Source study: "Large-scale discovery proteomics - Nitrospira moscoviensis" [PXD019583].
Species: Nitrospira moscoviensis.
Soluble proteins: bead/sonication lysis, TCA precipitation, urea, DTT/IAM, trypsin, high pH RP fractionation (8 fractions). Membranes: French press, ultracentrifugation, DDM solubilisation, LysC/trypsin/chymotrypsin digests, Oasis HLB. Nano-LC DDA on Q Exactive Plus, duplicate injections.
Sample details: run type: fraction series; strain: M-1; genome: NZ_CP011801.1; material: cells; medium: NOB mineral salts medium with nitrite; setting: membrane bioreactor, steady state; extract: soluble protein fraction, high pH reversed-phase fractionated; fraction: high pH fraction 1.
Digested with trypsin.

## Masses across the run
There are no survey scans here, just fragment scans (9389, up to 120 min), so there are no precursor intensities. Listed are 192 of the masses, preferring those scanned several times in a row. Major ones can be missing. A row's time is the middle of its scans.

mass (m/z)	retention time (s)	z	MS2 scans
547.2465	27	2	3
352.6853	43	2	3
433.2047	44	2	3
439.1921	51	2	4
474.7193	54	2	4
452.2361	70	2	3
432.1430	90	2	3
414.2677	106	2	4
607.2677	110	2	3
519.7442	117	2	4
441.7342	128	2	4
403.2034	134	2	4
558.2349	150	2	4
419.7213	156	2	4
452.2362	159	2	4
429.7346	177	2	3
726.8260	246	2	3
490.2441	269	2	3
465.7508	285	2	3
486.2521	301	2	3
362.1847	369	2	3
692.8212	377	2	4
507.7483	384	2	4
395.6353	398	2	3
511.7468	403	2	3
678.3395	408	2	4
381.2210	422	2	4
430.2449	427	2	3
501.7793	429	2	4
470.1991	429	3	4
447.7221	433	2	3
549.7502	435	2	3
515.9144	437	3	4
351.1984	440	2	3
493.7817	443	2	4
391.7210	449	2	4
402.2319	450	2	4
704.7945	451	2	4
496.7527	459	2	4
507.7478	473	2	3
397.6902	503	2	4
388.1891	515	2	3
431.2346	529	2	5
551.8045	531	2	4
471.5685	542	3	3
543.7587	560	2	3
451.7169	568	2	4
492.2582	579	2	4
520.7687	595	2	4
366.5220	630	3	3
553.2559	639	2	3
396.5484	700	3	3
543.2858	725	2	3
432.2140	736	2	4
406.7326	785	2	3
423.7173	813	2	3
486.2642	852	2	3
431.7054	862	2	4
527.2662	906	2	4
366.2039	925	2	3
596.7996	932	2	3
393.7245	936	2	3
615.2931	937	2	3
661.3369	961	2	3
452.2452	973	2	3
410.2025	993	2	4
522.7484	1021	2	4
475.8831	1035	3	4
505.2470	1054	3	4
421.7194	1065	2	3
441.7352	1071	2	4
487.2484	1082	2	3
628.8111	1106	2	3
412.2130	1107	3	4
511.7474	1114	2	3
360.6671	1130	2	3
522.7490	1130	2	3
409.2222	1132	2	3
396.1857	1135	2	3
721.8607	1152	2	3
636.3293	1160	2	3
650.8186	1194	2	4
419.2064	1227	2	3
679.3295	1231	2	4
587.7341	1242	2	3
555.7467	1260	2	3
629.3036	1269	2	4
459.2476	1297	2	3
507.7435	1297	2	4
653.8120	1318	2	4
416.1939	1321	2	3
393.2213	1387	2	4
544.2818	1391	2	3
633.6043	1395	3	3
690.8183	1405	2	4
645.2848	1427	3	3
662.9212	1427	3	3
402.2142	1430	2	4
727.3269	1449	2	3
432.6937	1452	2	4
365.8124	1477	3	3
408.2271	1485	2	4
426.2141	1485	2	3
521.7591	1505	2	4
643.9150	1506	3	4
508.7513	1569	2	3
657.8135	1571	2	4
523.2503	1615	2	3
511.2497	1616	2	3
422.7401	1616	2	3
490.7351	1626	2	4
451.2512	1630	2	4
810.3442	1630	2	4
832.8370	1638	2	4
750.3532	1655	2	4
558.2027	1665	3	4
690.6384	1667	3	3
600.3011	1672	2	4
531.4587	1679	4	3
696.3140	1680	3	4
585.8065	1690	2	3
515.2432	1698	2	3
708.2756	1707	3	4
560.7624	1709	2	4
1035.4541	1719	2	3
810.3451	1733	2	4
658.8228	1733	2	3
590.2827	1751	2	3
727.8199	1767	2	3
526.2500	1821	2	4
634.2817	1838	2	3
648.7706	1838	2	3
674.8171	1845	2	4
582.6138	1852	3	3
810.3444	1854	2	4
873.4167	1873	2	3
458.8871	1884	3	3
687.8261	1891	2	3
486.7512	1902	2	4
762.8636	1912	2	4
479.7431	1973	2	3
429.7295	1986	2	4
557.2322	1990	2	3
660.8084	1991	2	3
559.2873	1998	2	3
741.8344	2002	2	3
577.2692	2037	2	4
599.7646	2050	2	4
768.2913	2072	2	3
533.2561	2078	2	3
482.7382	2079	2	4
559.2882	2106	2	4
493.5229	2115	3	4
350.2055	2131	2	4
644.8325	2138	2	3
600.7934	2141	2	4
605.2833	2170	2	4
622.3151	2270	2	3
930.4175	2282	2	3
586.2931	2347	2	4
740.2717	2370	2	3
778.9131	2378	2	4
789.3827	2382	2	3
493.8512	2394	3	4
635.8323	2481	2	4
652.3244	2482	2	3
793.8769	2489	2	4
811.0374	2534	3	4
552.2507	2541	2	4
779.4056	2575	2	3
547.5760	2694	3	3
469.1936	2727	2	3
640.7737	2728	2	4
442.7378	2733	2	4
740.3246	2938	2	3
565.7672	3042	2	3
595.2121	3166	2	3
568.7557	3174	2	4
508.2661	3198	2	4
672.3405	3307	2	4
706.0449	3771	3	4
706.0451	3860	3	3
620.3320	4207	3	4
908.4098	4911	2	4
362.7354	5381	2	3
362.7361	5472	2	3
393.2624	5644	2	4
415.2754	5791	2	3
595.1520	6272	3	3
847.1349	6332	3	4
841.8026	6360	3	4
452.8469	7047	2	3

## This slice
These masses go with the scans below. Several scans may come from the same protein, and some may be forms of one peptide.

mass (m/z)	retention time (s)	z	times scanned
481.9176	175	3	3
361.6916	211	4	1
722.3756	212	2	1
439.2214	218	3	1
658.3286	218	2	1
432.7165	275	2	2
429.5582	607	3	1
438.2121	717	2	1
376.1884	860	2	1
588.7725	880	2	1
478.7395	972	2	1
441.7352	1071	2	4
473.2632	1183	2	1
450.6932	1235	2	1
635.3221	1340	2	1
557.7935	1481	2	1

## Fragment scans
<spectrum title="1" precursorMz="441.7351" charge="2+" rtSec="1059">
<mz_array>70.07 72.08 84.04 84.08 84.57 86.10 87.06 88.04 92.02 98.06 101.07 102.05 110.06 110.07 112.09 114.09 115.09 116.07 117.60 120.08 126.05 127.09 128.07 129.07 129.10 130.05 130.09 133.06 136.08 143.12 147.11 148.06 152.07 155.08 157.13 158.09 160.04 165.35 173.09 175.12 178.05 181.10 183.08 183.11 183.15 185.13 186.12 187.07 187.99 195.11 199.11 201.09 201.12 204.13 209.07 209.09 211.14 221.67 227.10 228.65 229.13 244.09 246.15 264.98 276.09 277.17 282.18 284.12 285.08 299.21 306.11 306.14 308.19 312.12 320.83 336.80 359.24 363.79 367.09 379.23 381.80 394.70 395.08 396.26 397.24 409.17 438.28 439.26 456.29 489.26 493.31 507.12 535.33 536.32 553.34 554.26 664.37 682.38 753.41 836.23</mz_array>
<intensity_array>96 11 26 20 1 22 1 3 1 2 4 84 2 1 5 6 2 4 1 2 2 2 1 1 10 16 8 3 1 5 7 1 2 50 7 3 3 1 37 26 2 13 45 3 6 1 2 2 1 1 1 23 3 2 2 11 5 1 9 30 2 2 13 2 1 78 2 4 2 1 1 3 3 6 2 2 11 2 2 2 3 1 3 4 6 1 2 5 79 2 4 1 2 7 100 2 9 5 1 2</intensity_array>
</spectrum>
Best hit: EAEPPLAR
Chance of being right: 99%
Protein: Uncharacterized protein (NITMOv2_1058, A0A0K2G9F8)
Assignments: 175.12 is y1 | 246.15 is y2 | 359.24 is y3 | 456.29 is y4 | 228.65 is y4++ | 553.34 is y5 | 277.17 is y5++ | 682.38 is y6 | 201.09 is b2 | 158.09 is y1-NH3 | 229.13 is y2-NH3 | 438.28 is y4-H2O | 439.26 is y4-NH3 | 536.32 is y5-NH3 | 664.37 is y6-H2O | 183.08 is b2-H2O | 312.12 is b3-H2O | 409.17 is b4-H2O | 102.05 is a1 | 173.09 is a2 | 157.13 is internal-LA-CO | 183.15 is internal-PL-CO | 185.13 is internal-LA | 195.11 is internal-PP | 199.11 is internal-EP-CO | 209.09 is internal-EP-H2O | 211.14 is internal-PL | 227.10 is internal-EP | 282.18 is internal-PLA | 308.19 is internal-PPL | 379.23 is internal-PPLA | 70.07 is Imm-P | 84.04 is Imm-E-H2O | 86.10 is Imm-L/I | 112.09 is Imm-R-NH3

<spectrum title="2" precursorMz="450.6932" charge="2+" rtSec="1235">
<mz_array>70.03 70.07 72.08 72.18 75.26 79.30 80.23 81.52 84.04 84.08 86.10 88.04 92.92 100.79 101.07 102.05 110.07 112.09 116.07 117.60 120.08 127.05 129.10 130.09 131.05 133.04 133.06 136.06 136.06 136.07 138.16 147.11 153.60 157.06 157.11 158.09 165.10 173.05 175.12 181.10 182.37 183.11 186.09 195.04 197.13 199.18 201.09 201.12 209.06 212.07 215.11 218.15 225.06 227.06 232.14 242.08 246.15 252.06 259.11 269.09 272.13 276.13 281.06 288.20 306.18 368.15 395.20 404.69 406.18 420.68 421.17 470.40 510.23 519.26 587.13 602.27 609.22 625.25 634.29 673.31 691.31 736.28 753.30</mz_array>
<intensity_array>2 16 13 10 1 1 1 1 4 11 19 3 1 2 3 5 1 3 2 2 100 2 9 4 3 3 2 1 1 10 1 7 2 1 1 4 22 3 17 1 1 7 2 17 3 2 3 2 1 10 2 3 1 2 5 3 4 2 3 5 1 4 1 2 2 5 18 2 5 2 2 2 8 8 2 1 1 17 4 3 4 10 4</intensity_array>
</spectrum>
Best hit: FQDDYGR
Chance of being right: 99%
Protein: mannose-1-phosphate guanylyltransferase (cpsB, A0A0K2GG84)
Assignments: 175.12 is y1 | 232.14 is y2 | 395.20 is y3 | 510.23 is y4 | 625.25 is y5 | 753.30 is y6 | 276.13 is b2 | 157.11 is y1-H2O | 158.09 is y1-NH3 | 215.11 is y2-NH3 | 736.28 is y6-NH3 | 368.15 is y6-H2O++ | 259.11 is b2-NH3 | 84.04 is Imm-Q-NH3 | 88.04 is Imm-D | 101.07 is Imm-Q | 112.09 is Imm-R-NH3 | 120.08 is Imm-F | 136.07 is Imm-Y

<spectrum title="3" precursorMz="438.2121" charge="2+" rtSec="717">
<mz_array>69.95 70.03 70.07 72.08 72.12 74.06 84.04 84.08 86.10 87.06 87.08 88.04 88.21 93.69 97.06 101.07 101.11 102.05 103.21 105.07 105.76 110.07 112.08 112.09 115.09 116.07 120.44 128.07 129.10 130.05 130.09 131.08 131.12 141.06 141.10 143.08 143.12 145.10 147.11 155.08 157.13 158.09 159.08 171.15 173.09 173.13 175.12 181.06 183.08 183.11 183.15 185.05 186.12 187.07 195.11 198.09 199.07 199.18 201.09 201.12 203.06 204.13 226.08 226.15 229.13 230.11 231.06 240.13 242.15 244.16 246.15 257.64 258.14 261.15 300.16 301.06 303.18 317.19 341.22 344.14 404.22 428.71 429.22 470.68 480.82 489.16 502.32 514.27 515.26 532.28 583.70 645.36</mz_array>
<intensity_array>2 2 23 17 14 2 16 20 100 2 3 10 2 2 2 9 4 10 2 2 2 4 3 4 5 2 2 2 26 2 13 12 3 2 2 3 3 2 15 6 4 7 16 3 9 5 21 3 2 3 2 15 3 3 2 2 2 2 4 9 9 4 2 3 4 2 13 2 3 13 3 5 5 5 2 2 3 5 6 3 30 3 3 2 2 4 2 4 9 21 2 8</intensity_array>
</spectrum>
Best hit: DDLQSAAR
Chance of being right: 99%
Protein: Polymerase nucleotidyl transferase domain-containing protein (NITMOv2_2392, A0A0K2GDX5)
Assignments: 175.12 is y1 | 246.15 is y2 | 317.19 is y3 | 404.22 is y4 | 532.28 is y5 | 645.36 is y6 | 231.06 is b2 | 344.14 is b3 | 158.09 is y1-NH3 | 229.13 is y2-NH3 | 300.16 is y3-NH3 | 514.27 is y5-H2O | 515.26 is y5-NH3 | 257.64 is y5-H2O++ | 88.04 is a1 | 203.06 is a2 | 230.11 is internal-SAA | 84.04 is Imm-Q-NH3 | 86.10 is Imm-L/I | 101.07 is Imm-Q | 112.09 is Imm-R-NH3

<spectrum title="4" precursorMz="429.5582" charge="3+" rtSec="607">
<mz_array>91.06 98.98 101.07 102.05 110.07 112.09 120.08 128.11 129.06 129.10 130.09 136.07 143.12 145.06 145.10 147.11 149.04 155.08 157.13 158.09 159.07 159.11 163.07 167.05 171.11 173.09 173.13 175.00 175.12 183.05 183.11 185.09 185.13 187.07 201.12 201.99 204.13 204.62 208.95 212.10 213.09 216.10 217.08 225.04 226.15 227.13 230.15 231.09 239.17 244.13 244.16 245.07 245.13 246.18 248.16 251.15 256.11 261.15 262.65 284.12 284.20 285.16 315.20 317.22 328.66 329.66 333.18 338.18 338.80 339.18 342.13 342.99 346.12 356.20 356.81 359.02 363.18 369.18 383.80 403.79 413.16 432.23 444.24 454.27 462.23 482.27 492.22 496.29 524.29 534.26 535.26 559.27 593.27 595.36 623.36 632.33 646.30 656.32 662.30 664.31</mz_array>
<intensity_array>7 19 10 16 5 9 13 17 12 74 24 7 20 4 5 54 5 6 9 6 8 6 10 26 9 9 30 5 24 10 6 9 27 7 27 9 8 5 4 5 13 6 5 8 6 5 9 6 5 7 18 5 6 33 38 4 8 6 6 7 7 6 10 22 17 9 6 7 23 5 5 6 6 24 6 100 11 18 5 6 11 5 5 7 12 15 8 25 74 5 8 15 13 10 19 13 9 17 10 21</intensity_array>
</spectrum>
Best hit: QRAPAVATEDTK
Chance of being right: 99%
Protein: Uncharacterized protein (NITMOv2_1058, A0A0K2G9F8)
Assignments: 147.11 is y1 | 248.16 is y2 | 363.18 is y3 | 492.22 is y4 | 593.27 is y5 | 664.31 is y6 | 285.16 is b2 | 356.20 is b3 | 227.13 is b4++ | 524.29 is b5 | 262.65 is b5++ | 623.36 is b6 | 129.10 is y1-H2O | 130.09 is y1-NH3 | 230.15 is y2-H2O | 173.09 is y3-H2O++ | 646.30 is y6-H2O | 339.18 is b3-NH3 | 101.07 is a1 | 496.29 is a5 | 346.12 is internal-TED | 102.05 is Imm-E | 112.09 is Imm-R-NH3

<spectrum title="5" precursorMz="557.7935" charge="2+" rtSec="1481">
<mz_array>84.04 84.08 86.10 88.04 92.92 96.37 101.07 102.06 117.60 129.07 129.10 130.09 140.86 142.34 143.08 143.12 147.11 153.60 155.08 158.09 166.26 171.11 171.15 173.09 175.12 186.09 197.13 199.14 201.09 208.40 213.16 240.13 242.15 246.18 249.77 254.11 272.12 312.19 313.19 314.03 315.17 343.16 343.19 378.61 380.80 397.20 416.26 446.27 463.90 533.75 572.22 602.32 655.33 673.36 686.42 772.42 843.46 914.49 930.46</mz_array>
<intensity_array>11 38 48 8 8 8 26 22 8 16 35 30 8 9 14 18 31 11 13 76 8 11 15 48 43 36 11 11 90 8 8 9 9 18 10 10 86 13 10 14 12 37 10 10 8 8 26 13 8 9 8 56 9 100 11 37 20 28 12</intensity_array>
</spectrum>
Best hit: AEAAVAGEGIAR
Chance of being right: 99%
Protein: Phospho-2-dehydro-3-deoxyheptonate aldolase (aroF, A0A0K2GFW6)
Assignments: 175.12 is y1 | 416.26 is y4 | 602.32 is y6 | 673.36 is y7 | 772.42 is y8 | 843.46 is y9 | 914.49 is y10 | 201.09 is b2 | 272.12 is b3 | 343.16 is b4 | 158.09 is y1-NH3 | 254.11 is b3-H2O | 173.09 is a2 | 315.17 is a4 | 101.07 is internal-AG-CO | 129.07 is internal-AG | 143.08 is internal-AA | 143.12 is internal-AV-CO | 171.11 is internal-AV | 242.15 is internal-AAV | 313.19 is internal-AAVA | 84.04 is Imm-E-H2O | 86.10 is Imm-L/I | 102.06 is Imm-E

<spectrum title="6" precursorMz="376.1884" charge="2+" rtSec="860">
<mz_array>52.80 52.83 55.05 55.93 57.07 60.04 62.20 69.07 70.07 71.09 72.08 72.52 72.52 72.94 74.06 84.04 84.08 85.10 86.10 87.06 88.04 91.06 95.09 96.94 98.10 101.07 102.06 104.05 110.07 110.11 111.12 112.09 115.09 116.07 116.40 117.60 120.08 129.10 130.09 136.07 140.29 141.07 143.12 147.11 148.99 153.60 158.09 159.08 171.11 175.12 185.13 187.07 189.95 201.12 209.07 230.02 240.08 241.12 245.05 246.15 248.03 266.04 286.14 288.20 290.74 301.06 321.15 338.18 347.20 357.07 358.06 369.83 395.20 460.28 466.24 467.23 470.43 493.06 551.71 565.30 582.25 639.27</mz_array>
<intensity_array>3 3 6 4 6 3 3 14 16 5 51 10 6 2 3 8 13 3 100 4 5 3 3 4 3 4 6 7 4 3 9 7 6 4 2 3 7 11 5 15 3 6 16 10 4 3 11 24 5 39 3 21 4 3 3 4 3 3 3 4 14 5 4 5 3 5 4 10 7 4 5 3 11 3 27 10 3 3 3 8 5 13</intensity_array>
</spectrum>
Best hit: DAVAGYR
Chance of being right: 95%
Protein: O-methyltransferase, family 2:Generic methyltransferase (NITMOv2_1322, A0A0K2G9Y2)
Assignments: 175.12 is y1 | 338.18 is y2 | 395.20 is y3 | 466.24 is y4 | 565.30 is y5 | 187.07 is b2 | 286.14 is b3 | 158.09 is y1-NH3 | 321.15 is y2-NH3 | 88.04 is a1 | 159.08 is a2 | 72.08 is Imm-V | 112.09 is Imm-R-NH3 | 136.07 is Imm-Y

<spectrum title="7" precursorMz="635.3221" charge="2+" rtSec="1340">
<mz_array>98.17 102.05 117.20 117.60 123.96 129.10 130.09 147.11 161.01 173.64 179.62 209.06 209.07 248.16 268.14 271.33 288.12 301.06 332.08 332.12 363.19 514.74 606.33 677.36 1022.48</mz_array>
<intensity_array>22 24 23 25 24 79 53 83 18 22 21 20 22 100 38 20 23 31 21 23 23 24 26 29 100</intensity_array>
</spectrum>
Against scan 4, the neutral mass is about 17.02 Da lighter. Recurring here: scan 4's y1, y2 and y3. Shifted by that mass: that scan's b2 to 268.14, b6 to 606.33.
Best hit: [Gln->pyro-Glu]-QRAPAVATEDTK
Chance of being right: 99%
Protein: Uncharacterized protein (NITMOv2_1058, A0A0K2G9F8)
Assignments: 147.11 is y1 | 248.16 is y2 | 363.19 is y3 | 268.14 is b2 | 606.33 is b6 | 677.36 is b7 | 1022.48 is b10 | 129.10 is y1-H2O | 130.09 is y1-NH3 | 102.05 is Imm-E

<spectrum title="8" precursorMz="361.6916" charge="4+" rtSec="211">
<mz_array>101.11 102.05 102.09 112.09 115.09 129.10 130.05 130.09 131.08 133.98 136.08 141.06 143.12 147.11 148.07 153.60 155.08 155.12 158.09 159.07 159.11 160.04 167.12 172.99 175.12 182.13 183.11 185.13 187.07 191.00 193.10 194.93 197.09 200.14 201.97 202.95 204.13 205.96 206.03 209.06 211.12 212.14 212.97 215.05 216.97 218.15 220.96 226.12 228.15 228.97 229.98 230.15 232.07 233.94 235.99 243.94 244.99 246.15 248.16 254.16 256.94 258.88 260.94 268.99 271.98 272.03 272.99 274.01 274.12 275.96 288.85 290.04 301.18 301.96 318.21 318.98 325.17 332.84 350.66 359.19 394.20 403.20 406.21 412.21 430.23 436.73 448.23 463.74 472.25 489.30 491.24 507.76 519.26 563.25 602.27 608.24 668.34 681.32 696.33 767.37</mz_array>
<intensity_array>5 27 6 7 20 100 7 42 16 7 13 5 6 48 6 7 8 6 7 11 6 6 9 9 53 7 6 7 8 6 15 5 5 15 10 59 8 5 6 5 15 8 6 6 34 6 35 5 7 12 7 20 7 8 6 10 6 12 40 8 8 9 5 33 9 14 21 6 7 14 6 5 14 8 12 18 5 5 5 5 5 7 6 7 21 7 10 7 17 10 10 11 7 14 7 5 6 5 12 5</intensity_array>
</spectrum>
Best hit: KATEAARPQGGETK
Chance of being right: 99%
Protein: Uncharacterized protein (NITMOv2_1149, A0A0K2G9G4)
Assignments: 147.11 is y1 | 248.16 is y2 | 491.24 is y5 | 436.73 is y8++ | 472.25 is y9++ | 507.76 is y10++ | 200.14 is b2 | 301.18 is b3 | 430.23 is b4 | 129.10 is y1-H2O | 130.09 is y1-NH3 | 230.15 is y2-H2O | 359.19 is y3-H2O | 602.27 is y6-NH3 | 463.74 is y9-NH3++ | 182.13 is b2-H2O | 183.11 is b2-NH3 | 412.21 is b4-H2O | 101.11 is a1 | 102.05 is Imm-E | 112.09 is Imm-R-NH3

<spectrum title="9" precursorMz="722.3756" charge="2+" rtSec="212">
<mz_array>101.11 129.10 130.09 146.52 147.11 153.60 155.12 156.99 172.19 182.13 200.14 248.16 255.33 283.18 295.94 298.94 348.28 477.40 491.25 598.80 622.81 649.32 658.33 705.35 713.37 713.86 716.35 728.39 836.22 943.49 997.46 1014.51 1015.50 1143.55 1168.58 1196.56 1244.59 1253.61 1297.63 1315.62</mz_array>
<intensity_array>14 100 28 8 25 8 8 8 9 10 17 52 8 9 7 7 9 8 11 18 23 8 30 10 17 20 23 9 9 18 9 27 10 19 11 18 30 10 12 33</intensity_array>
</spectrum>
Same neutral mass as scan 8, in a different charge state and at about the same time. Recurring here: scan 8's b2, y1, y2 and y5.
Best hit: KATEAARPQGGETK
Chance of being right: 99%
Protein: Uncharacterized protein (NITMOv2_1149, A0A0K2G9G4)
Assignments: 147.11 is y1 | 248.16 is y2 | 491.25 is y5 | 716.35 is y7 | 943.49 is y9 | 1014.51 is y10 | 1143.55 is y11 | 1244.59 is y12 | 622.81 is y12++ | 1315.62 is y13 | 658.33 is y13++ | 200.14 is b2 | 728.39 is b7 | 1196.56 is b12 | 598.80 is b12++ | 1297.63 is b13 | 649.32 is b13++ | 129.10 is y1-H2O | 130.09 is y1-NH3 | 182.13 is b2-H2O | 283.18 is b3-H2O | 101.11 is a1 | 1168.58 is a12 | 713.37 is prec-H2O++ | 713.86 is prec-NH3++

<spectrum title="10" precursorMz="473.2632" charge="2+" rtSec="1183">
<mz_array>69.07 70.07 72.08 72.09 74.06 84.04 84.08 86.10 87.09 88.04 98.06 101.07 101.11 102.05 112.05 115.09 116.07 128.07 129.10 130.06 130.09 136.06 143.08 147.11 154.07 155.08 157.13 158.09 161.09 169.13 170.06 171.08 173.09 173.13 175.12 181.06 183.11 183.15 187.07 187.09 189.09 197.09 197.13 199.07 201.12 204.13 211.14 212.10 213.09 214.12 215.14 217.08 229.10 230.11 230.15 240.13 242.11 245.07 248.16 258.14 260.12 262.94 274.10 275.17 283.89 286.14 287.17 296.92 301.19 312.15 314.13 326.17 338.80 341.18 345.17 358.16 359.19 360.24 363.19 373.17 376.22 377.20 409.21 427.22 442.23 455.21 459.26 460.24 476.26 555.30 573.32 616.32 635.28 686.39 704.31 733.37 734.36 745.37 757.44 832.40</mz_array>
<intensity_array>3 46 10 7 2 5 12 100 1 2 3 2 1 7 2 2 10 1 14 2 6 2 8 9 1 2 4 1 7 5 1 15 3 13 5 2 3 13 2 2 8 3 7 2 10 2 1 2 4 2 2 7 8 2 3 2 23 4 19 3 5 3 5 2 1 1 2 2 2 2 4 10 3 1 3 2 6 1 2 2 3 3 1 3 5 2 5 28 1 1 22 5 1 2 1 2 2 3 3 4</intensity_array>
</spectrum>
Best hit: STAIPVETK
Chance of being right: 99%
Protein: mannose-1-phosphate guanylyltransferase (cpsB, A0A0K2GG84)
Assignments: 147.11 is y1 | 248.16 is y2 | 377.20 is y3 | 476.26 is y4 | 573.32 is y5 | 287.17 is y5++ | 757.44 is y7 | 189.09 is b2 | 260.12 is b3 | 129.10 is y1-H2O | 130.09 is y1-NH3 | 230.15 is y2-H2O | 359.19 is y3-H2O | 555.30 is y5-H2O | 171.08 is b2-H2O | 242.11 is b3-H2O | 161.09 is a2 | 155.08 is internal-TA-H2O | 169.13 is internal-PV-CO | 173.09 is internal-TA | 183.15 is internal-IP-CO | 197.13 is internal-PV | 211.14 is internal-IP | 326.17 is internal-PVE | 427.22 is internal-PVET | 70.07 is Imm-P | 72.08 is Imm-V | 74.06 is Imm-T | 84.04 is Imm-E-H2O | 84.08 is Imm-K-NH3 | 86.10 is Imm-L/I | 101.11 is Imm-K | 102.05 is Imm-E

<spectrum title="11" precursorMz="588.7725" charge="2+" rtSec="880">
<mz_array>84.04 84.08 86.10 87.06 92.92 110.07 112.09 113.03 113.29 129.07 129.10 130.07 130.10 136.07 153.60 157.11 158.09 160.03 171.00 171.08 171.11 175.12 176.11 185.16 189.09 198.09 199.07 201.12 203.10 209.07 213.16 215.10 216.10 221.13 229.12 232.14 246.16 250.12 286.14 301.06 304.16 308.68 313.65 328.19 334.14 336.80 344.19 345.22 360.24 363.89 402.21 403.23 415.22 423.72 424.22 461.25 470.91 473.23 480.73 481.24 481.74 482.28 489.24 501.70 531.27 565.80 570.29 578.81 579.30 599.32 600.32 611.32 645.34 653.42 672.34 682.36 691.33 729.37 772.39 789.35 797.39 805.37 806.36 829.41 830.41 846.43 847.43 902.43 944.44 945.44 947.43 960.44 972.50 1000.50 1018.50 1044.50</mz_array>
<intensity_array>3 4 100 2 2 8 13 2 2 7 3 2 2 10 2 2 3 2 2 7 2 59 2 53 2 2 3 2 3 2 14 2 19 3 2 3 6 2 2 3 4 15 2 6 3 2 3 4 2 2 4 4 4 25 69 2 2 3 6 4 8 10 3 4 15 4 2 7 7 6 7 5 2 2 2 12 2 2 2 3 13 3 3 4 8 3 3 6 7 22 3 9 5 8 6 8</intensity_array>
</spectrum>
Best hit: TNYDAEHVAR picked at isotope +1
Chance of being right: 99%
Protein: Phospho-2-dehydro-3-deoxyheptonate aldolase (aroF, A0A0K2GFW6)
Assignments: 175.12 is y1 | 246.16 is y2 | 345.22 is y3 | 482.28 is y4 | 611.32 is y5 | 682.36 is y6 | 797.39 is y7 | 960.44 is y8 | 480.73 is y8++ | 216.10 is b2 | 157.11 is y1-H2O | 158.09 is y1-NH3 | 198.09 is b2-H2O | 199.07 is b2-NH3 | 84.04 is Imm-E-H2O | 87.06 is Imm-N | 110.07 is Imm-H | 112.09 is Imm-R-NH3 | 136.07 is Imm-Y

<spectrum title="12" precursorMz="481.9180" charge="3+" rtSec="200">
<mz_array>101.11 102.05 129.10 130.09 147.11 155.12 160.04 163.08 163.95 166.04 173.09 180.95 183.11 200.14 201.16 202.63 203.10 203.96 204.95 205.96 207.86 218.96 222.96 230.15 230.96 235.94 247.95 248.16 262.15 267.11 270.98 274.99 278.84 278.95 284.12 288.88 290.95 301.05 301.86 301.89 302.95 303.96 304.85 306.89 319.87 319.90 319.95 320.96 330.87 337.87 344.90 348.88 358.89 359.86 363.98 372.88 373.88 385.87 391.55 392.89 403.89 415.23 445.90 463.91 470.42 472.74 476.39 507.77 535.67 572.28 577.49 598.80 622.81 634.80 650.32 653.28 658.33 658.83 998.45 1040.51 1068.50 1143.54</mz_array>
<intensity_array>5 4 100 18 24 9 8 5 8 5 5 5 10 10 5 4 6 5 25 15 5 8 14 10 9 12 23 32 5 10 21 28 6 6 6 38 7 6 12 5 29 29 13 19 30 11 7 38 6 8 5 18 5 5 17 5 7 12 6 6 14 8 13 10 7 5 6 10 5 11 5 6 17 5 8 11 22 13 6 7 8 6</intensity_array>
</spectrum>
Same neutral mass as scan 9, in a different charge state and at about the same time. Recurring here: scan 9's b2, b12++, y1, y2, y12++ and y13++.
Best hit: KATEAARPQGGETK
Chance of being right: 90%
Protein: Uncharacterized protein (NITMOv2_1149, A0A0K2G9G4)
Assignments: 147.11 is y1 | 248.16 is y2 | 507.77 is y10++ | 572.28 is y11++ | 622.81 is y12++ | 658.33 is y13++ | 200.14 is b2 | 598.80 is b12++ | 129.10 is y1-H2O | 130.09 is y1-NH3 | 230.15 is y2-H2O | 183.11 is b2-NH3 | 101.11 is a1 | 102.05 is Imm-E

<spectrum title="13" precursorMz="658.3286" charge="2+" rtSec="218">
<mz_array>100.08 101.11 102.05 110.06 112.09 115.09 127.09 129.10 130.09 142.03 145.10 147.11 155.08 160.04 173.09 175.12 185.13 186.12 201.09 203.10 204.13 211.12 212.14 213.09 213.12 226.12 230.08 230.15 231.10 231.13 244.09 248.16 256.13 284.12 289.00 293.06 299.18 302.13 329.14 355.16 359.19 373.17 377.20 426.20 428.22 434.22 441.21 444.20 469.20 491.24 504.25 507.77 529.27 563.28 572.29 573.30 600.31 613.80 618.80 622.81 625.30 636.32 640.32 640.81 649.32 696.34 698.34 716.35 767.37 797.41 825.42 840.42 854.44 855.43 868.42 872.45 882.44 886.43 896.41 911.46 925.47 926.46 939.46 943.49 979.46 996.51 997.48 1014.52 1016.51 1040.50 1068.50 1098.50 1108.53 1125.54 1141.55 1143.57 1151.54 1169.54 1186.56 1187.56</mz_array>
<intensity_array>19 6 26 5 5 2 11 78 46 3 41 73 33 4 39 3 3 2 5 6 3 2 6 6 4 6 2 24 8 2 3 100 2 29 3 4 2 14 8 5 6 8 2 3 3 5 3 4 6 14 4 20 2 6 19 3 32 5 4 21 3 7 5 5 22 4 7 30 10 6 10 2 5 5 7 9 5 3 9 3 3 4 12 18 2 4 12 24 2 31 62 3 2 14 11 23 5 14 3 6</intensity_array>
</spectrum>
Compared with scan 12, the neutral mass is about 128.09 Da lighter. Recurring here: scan 12's y1, y2, y10++, y11++ and y12++.
Best hit: ATEAARPQGGETK
Chance of being right: 99%
Protein: Uncharacterized protein (NITMOv2_1149, A0A0K2G9G4)
Assignments: 147.11 is y1 | 248.16 is y2 | 377.20 is y3 | 434.22 is y4 | 491.24 is y5 | 716.35 is y7 | 872.45 is y8 | 943.49 is y9 | 1014.52 is y10 | 507.77 is y10++ | 1143.57 is y11 | 572.29 is y11++ | 622.81 is y12++ | 173.09 is b2 | 302.13 is b3 | 373.17 is b4 | 444.20 is b5 | 600.31 is b6 | 825.42 is b8 | 882.44 is b9 | 939.46 is b10 | 1068.50 is b11 | 1169.54 is b12 | 129.10 is y1-H2O | 130.09 is y1-NH3 | 230.15 is y2-H2O | 231.13 is y2-NH3 | 359.19 is y3-H2O | 698.34 is y7-H2O | 854.44 is y8-H2O | 428.22 is y8-NH3++ | 925.47 is y9-H2O | 926.46 is y9-NH3 | 996.51 is y10-H2O | 563.28 is y11-H2O++ | 613.80 is y12-H2O++ | 155.08 is b2-H2O | 284.12 is b3-H2O | 355.16 is b4-H2O | 426.20 is b5-H2O | 1151.54 is b12-H2O | 145.10 is a2 | 911.46 is a10 | 1040.50 is a11 | 1141.55 is a12 | 649.32 is prec-H2O++ | 201.09 is internal-EA | 203.10 is internal-TE-CO | 213.09 is internal-TE-H2O | 226.12 is internal-PQ | 231.10 is internal-TE | 244.09 is internal-GGE | 299.18 is internal-AAR | 469.20 is internal-PQGGE | 101.11 is Imm-K | 102.05 is Imm-E | 112.09 is Imm-R-NH3

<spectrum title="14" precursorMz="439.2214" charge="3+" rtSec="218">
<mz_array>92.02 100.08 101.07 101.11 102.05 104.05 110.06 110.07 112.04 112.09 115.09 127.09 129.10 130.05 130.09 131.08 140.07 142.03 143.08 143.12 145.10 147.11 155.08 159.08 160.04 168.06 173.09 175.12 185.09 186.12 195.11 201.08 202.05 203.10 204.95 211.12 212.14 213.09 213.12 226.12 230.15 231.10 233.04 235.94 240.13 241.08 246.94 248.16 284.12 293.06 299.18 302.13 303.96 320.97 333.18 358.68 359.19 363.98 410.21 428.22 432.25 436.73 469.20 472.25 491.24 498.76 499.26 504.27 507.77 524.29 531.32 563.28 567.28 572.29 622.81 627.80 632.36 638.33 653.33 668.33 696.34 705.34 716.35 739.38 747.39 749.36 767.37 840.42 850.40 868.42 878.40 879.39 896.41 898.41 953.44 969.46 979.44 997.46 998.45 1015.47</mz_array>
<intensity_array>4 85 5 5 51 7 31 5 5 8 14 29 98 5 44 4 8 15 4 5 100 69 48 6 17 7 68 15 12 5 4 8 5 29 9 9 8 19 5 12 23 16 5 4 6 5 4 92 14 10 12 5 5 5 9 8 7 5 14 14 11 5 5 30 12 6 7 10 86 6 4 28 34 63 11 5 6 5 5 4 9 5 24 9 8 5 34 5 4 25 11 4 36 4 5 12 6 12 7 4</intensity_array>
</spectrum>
The same neutral mass as scan 13, in a different charge state and at about the same time. The peaks in common include scan 13's b3, y1, y2, y5, y7, y10++, y11++ and y12++.
Best hit: ATEAARPQGGETK
Chance of being right: 99%
Protein: Uncharacterized protein (NITMOv2_1149, A0A0K2G9G4)
Assignments: 147.11 is y1 | 248.16 is y2 | 491.24 is y5 | 716.35 is y7 | 358.68 is y7++ | 436.73 is y8++ | 472.25 is y9++ | 507.77 is y10++ | 572.29 is y11++ | 622.81 is y12++ | 173.09 is b2 | 302.13 is b3 | 129.10 is y1-H2O | 130.09 is y1-NH3 | 230.15 is y2-H2O | 359.19 is y3-H2O | 428.22 is y8-NH3++ | 498.76 is y10-H2O++ | 499.26 is y10-NH3++ | 563.28 is y11-H2O++ | 155.08 is b2-H2O | 284.12 is b3-H2O | 145.10 is a2 | 115.09 is internal-AA-CO | 143.08 is internal-AA | 201.08 is internal-EA | 203.10 is internal-TE-CO | 213.09 is internal-TE-H2O | 226.12 is internal-PQ | 231.10 is internal-TE | 299.18 is internal-AAR | 469.20 is internal-PQGGE | 101.07 is Imm-Q | 101.11 is Imm-K | 102.05 is Imm-E | 112.09 is Imm-R-NH3

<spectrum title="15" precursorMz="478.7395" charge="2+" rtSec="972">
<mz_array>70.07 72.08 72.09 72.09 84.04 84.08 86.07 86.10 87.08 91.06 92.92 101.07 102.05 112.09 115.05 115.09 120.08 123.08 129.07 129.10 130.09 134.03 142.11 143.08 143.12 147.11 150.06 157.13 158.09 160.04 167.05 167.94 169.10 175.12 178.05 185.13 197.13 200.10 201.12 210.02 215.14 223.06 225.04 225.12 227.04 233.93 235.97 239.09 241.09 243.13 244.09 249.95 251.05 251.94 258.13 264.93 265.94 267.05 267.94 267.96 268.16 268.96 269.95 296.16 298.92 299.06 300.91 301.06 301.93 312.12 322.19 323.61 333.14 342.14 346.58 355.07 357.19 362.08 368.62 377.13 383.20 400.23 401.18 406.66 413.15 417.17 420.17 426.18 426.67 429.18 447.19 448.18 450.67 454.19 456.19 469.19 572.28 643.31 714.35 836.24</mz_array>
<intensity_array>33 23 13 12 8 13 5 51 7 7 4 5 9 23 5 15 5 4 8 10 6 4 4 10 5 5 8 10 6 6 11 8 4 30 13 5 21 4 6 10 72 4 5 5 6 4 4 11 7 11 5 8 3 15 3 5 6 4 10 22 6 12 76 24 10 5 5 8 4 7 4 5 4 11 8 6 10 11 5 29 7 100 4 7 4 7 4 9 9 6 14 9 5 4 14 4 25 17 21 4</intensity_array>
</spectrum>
Best hit: EIAAGDPAGR
Chance of being right: 99%
Protein: O-methyltransferase, family 2:Generic methyltransferase (NITMOv2_1322, A0A0K2G9Y2)
Assignments: 175.12 is y1 | 400.23 is y4 | 258.13 is y5++ | 572.28 is y6 | 643.31 is y7 | 714.35 is y8 | 243.13 is b2 | 158.09 is y1-NH3 | 383.20 is y4-NH3 | 225.12 is b2-H2O | 296.16 is b3-H2O | 102.05 is a1 | 215.14 is a2 | 200.10 is internal-AAG | 244.09 is internal-AGD | 70.07 is Imm-P | 84.04 is Imm-E-H2O | 86.10 is Imm-L/I | 112.09 is Imm-R-NH3

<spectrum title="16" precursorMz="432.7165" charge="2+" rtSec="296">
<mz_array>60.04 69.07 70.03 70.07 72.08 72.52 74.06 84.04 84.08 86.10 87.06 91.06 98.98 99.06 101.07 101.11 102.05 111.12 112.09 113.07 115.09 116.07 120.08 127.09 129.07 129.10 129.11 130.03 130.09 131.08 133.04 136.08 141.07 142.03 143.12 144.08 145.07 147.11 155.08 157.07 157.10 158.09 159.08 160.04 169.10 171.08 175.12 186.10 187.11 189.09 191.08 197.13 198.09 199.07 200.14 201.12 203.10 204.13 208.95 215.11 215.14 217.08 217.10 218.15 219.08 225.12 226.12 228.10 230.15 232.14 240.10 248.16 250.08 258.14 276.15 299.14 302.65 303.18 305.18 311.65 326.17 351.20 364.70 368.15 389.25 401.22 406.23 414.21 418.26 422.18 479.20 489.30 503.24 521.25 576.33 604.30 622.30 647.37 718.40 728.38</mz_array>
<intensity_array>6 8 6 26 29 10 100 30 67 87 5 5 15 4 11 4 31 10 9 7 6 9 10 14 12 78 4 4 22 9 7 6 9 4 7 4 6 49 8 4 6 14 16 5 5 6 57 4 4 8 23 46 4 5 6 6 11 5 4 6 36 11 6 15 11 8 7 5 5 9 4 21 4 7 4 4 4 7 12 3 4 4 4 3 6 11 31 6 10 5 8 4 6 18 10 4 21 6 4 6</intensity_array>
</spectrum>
Best hit: ELTDTSAK
Chance of being right: 95%
Protein: Uncharacterized protein (NITMOv2_1058, A0A0K2G9F8)
Assignments: 147.11 is y1 | 218.15 is y2 | 305.18 is y3 | 406.23 is y4 | 521.25 is y5 | 622.30 is y6 | 311.65 is y6++ | 129.10 is y1-H2O | 130.09 is y1-NH3 | 200.14 is y2-H2O | 201.12 is y2-NH3 | 503.24 is y5-H2O | 302.65 is y6-H2O++ | 225.12 is b2-H2O | 326.17 is b3-H2O | 102.05 is a1 | 215.14 is a2 | 60.04 is Imm-S | 74.06 is Imm-T | 84.04 is Imm-E-H2O | 84.08 is Imm-K-NH3 | 86.10 is Imm-L/I | 101.11 is Imm-K
Apparently also in the isolation window: M[Oxidation]AASAGITK, charge 2, m/z 433.22; its peaks: 219.08 is b2 | 248.16 is y2 | 418.26 is y4 | 489.30 is y5 | 576.33 is y6 | 647.37 is y7 | 718.40 is y8

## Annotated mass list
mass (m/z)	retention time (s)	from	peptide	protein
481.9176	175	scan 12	KATEAARPQGGETK	Uncharacterized protein (A0A0K2G9G4)
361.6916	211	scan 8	KATEAARPQGGETK	Uncharacterized protein (A0A0K2G9G4)
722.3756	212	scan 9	KATEAARPQGGETK	Uncharacterized protein (A0A0K2G9G4)
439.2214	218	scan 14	ATEAARPQGGETK	Uncharacterized protein (A0A0K2G9G4)
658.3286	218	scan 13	ATEAARPQGGETK	Uncharacterized protein (A0A0K2G9G4)
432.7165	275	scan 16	ELTDTSAK	Uncharacterized protein (A0A0K2G9F8)
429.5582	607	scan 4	QRAPAVATEDTK	Uncharacterized protein (A0A0K2G9F8)
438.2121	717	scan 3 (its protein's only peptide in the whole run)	DDLQSAAR	Polymerase nucleotidyl transferase domain-containing protein (A0A0K2GDX5) (rests on one peptide)
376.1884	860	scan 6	DAVAGYR	O-methyltransferase, family 2:Generic methyltransferase (A0A0K2G9Y2)
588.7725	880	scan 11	TNYDAEHVAR picked at isotope +1	aroF
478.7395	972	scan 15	EIAAGDPAGR	O-methyltransferase, family 2:Generic methyltransferase (A0A0K2G9Y2)
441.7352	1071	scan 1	EAEPPLAR	Uncharacterized protein (A0A0K2G9F8)
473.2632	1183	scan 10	STAIPVETK	cpsB
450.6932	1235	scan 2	FQDDYGR	cpsB
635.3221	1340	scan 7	[Gln->pyro-Glu]-QRAPAVATEDTK	Uncharacterized protein (A0A0K2G9F8)
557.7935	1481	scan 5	AEAAVAGEGIAR	aroF

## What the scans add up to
- Scans 1, 4, 7 and 16: 3 peptides of Uncharacterized protein (NITMOv2_1058, A0A0K2G9F8). These scans cover residues 113-124, 149-156 and 164-171 of its 479 residues.
- Scans 2 and 10: 2 peptides of mannose-1-phosphate guanylyltransferase (cpsB, A0A0K2GG84). These scans cover residues 478-486 and 516-522 of its 525 residues.
- Scans 5 and 11: 2 peptides of Phospho-2-dehydro-3-deoxyheptonate aldolase (aroF, A0A0K2GFW6). These scans cover residues 241-262 of its 352 residues.
- Scans 6 and 15: 2 peptides of O-methyltransferase, family 2:Generic methyltransferase (NITMOv2_1322, A0A0K2G9Y2). These scans cover residues 13-19 and 200-209 of its 355 residues.
- Scans 8, 9, 12, 13 and 14: 2 peptides of Uncharacterized protein (NITMOv2_1149, A0A0K2G9G4). These scans cover residues 102-115 of its 115 residues.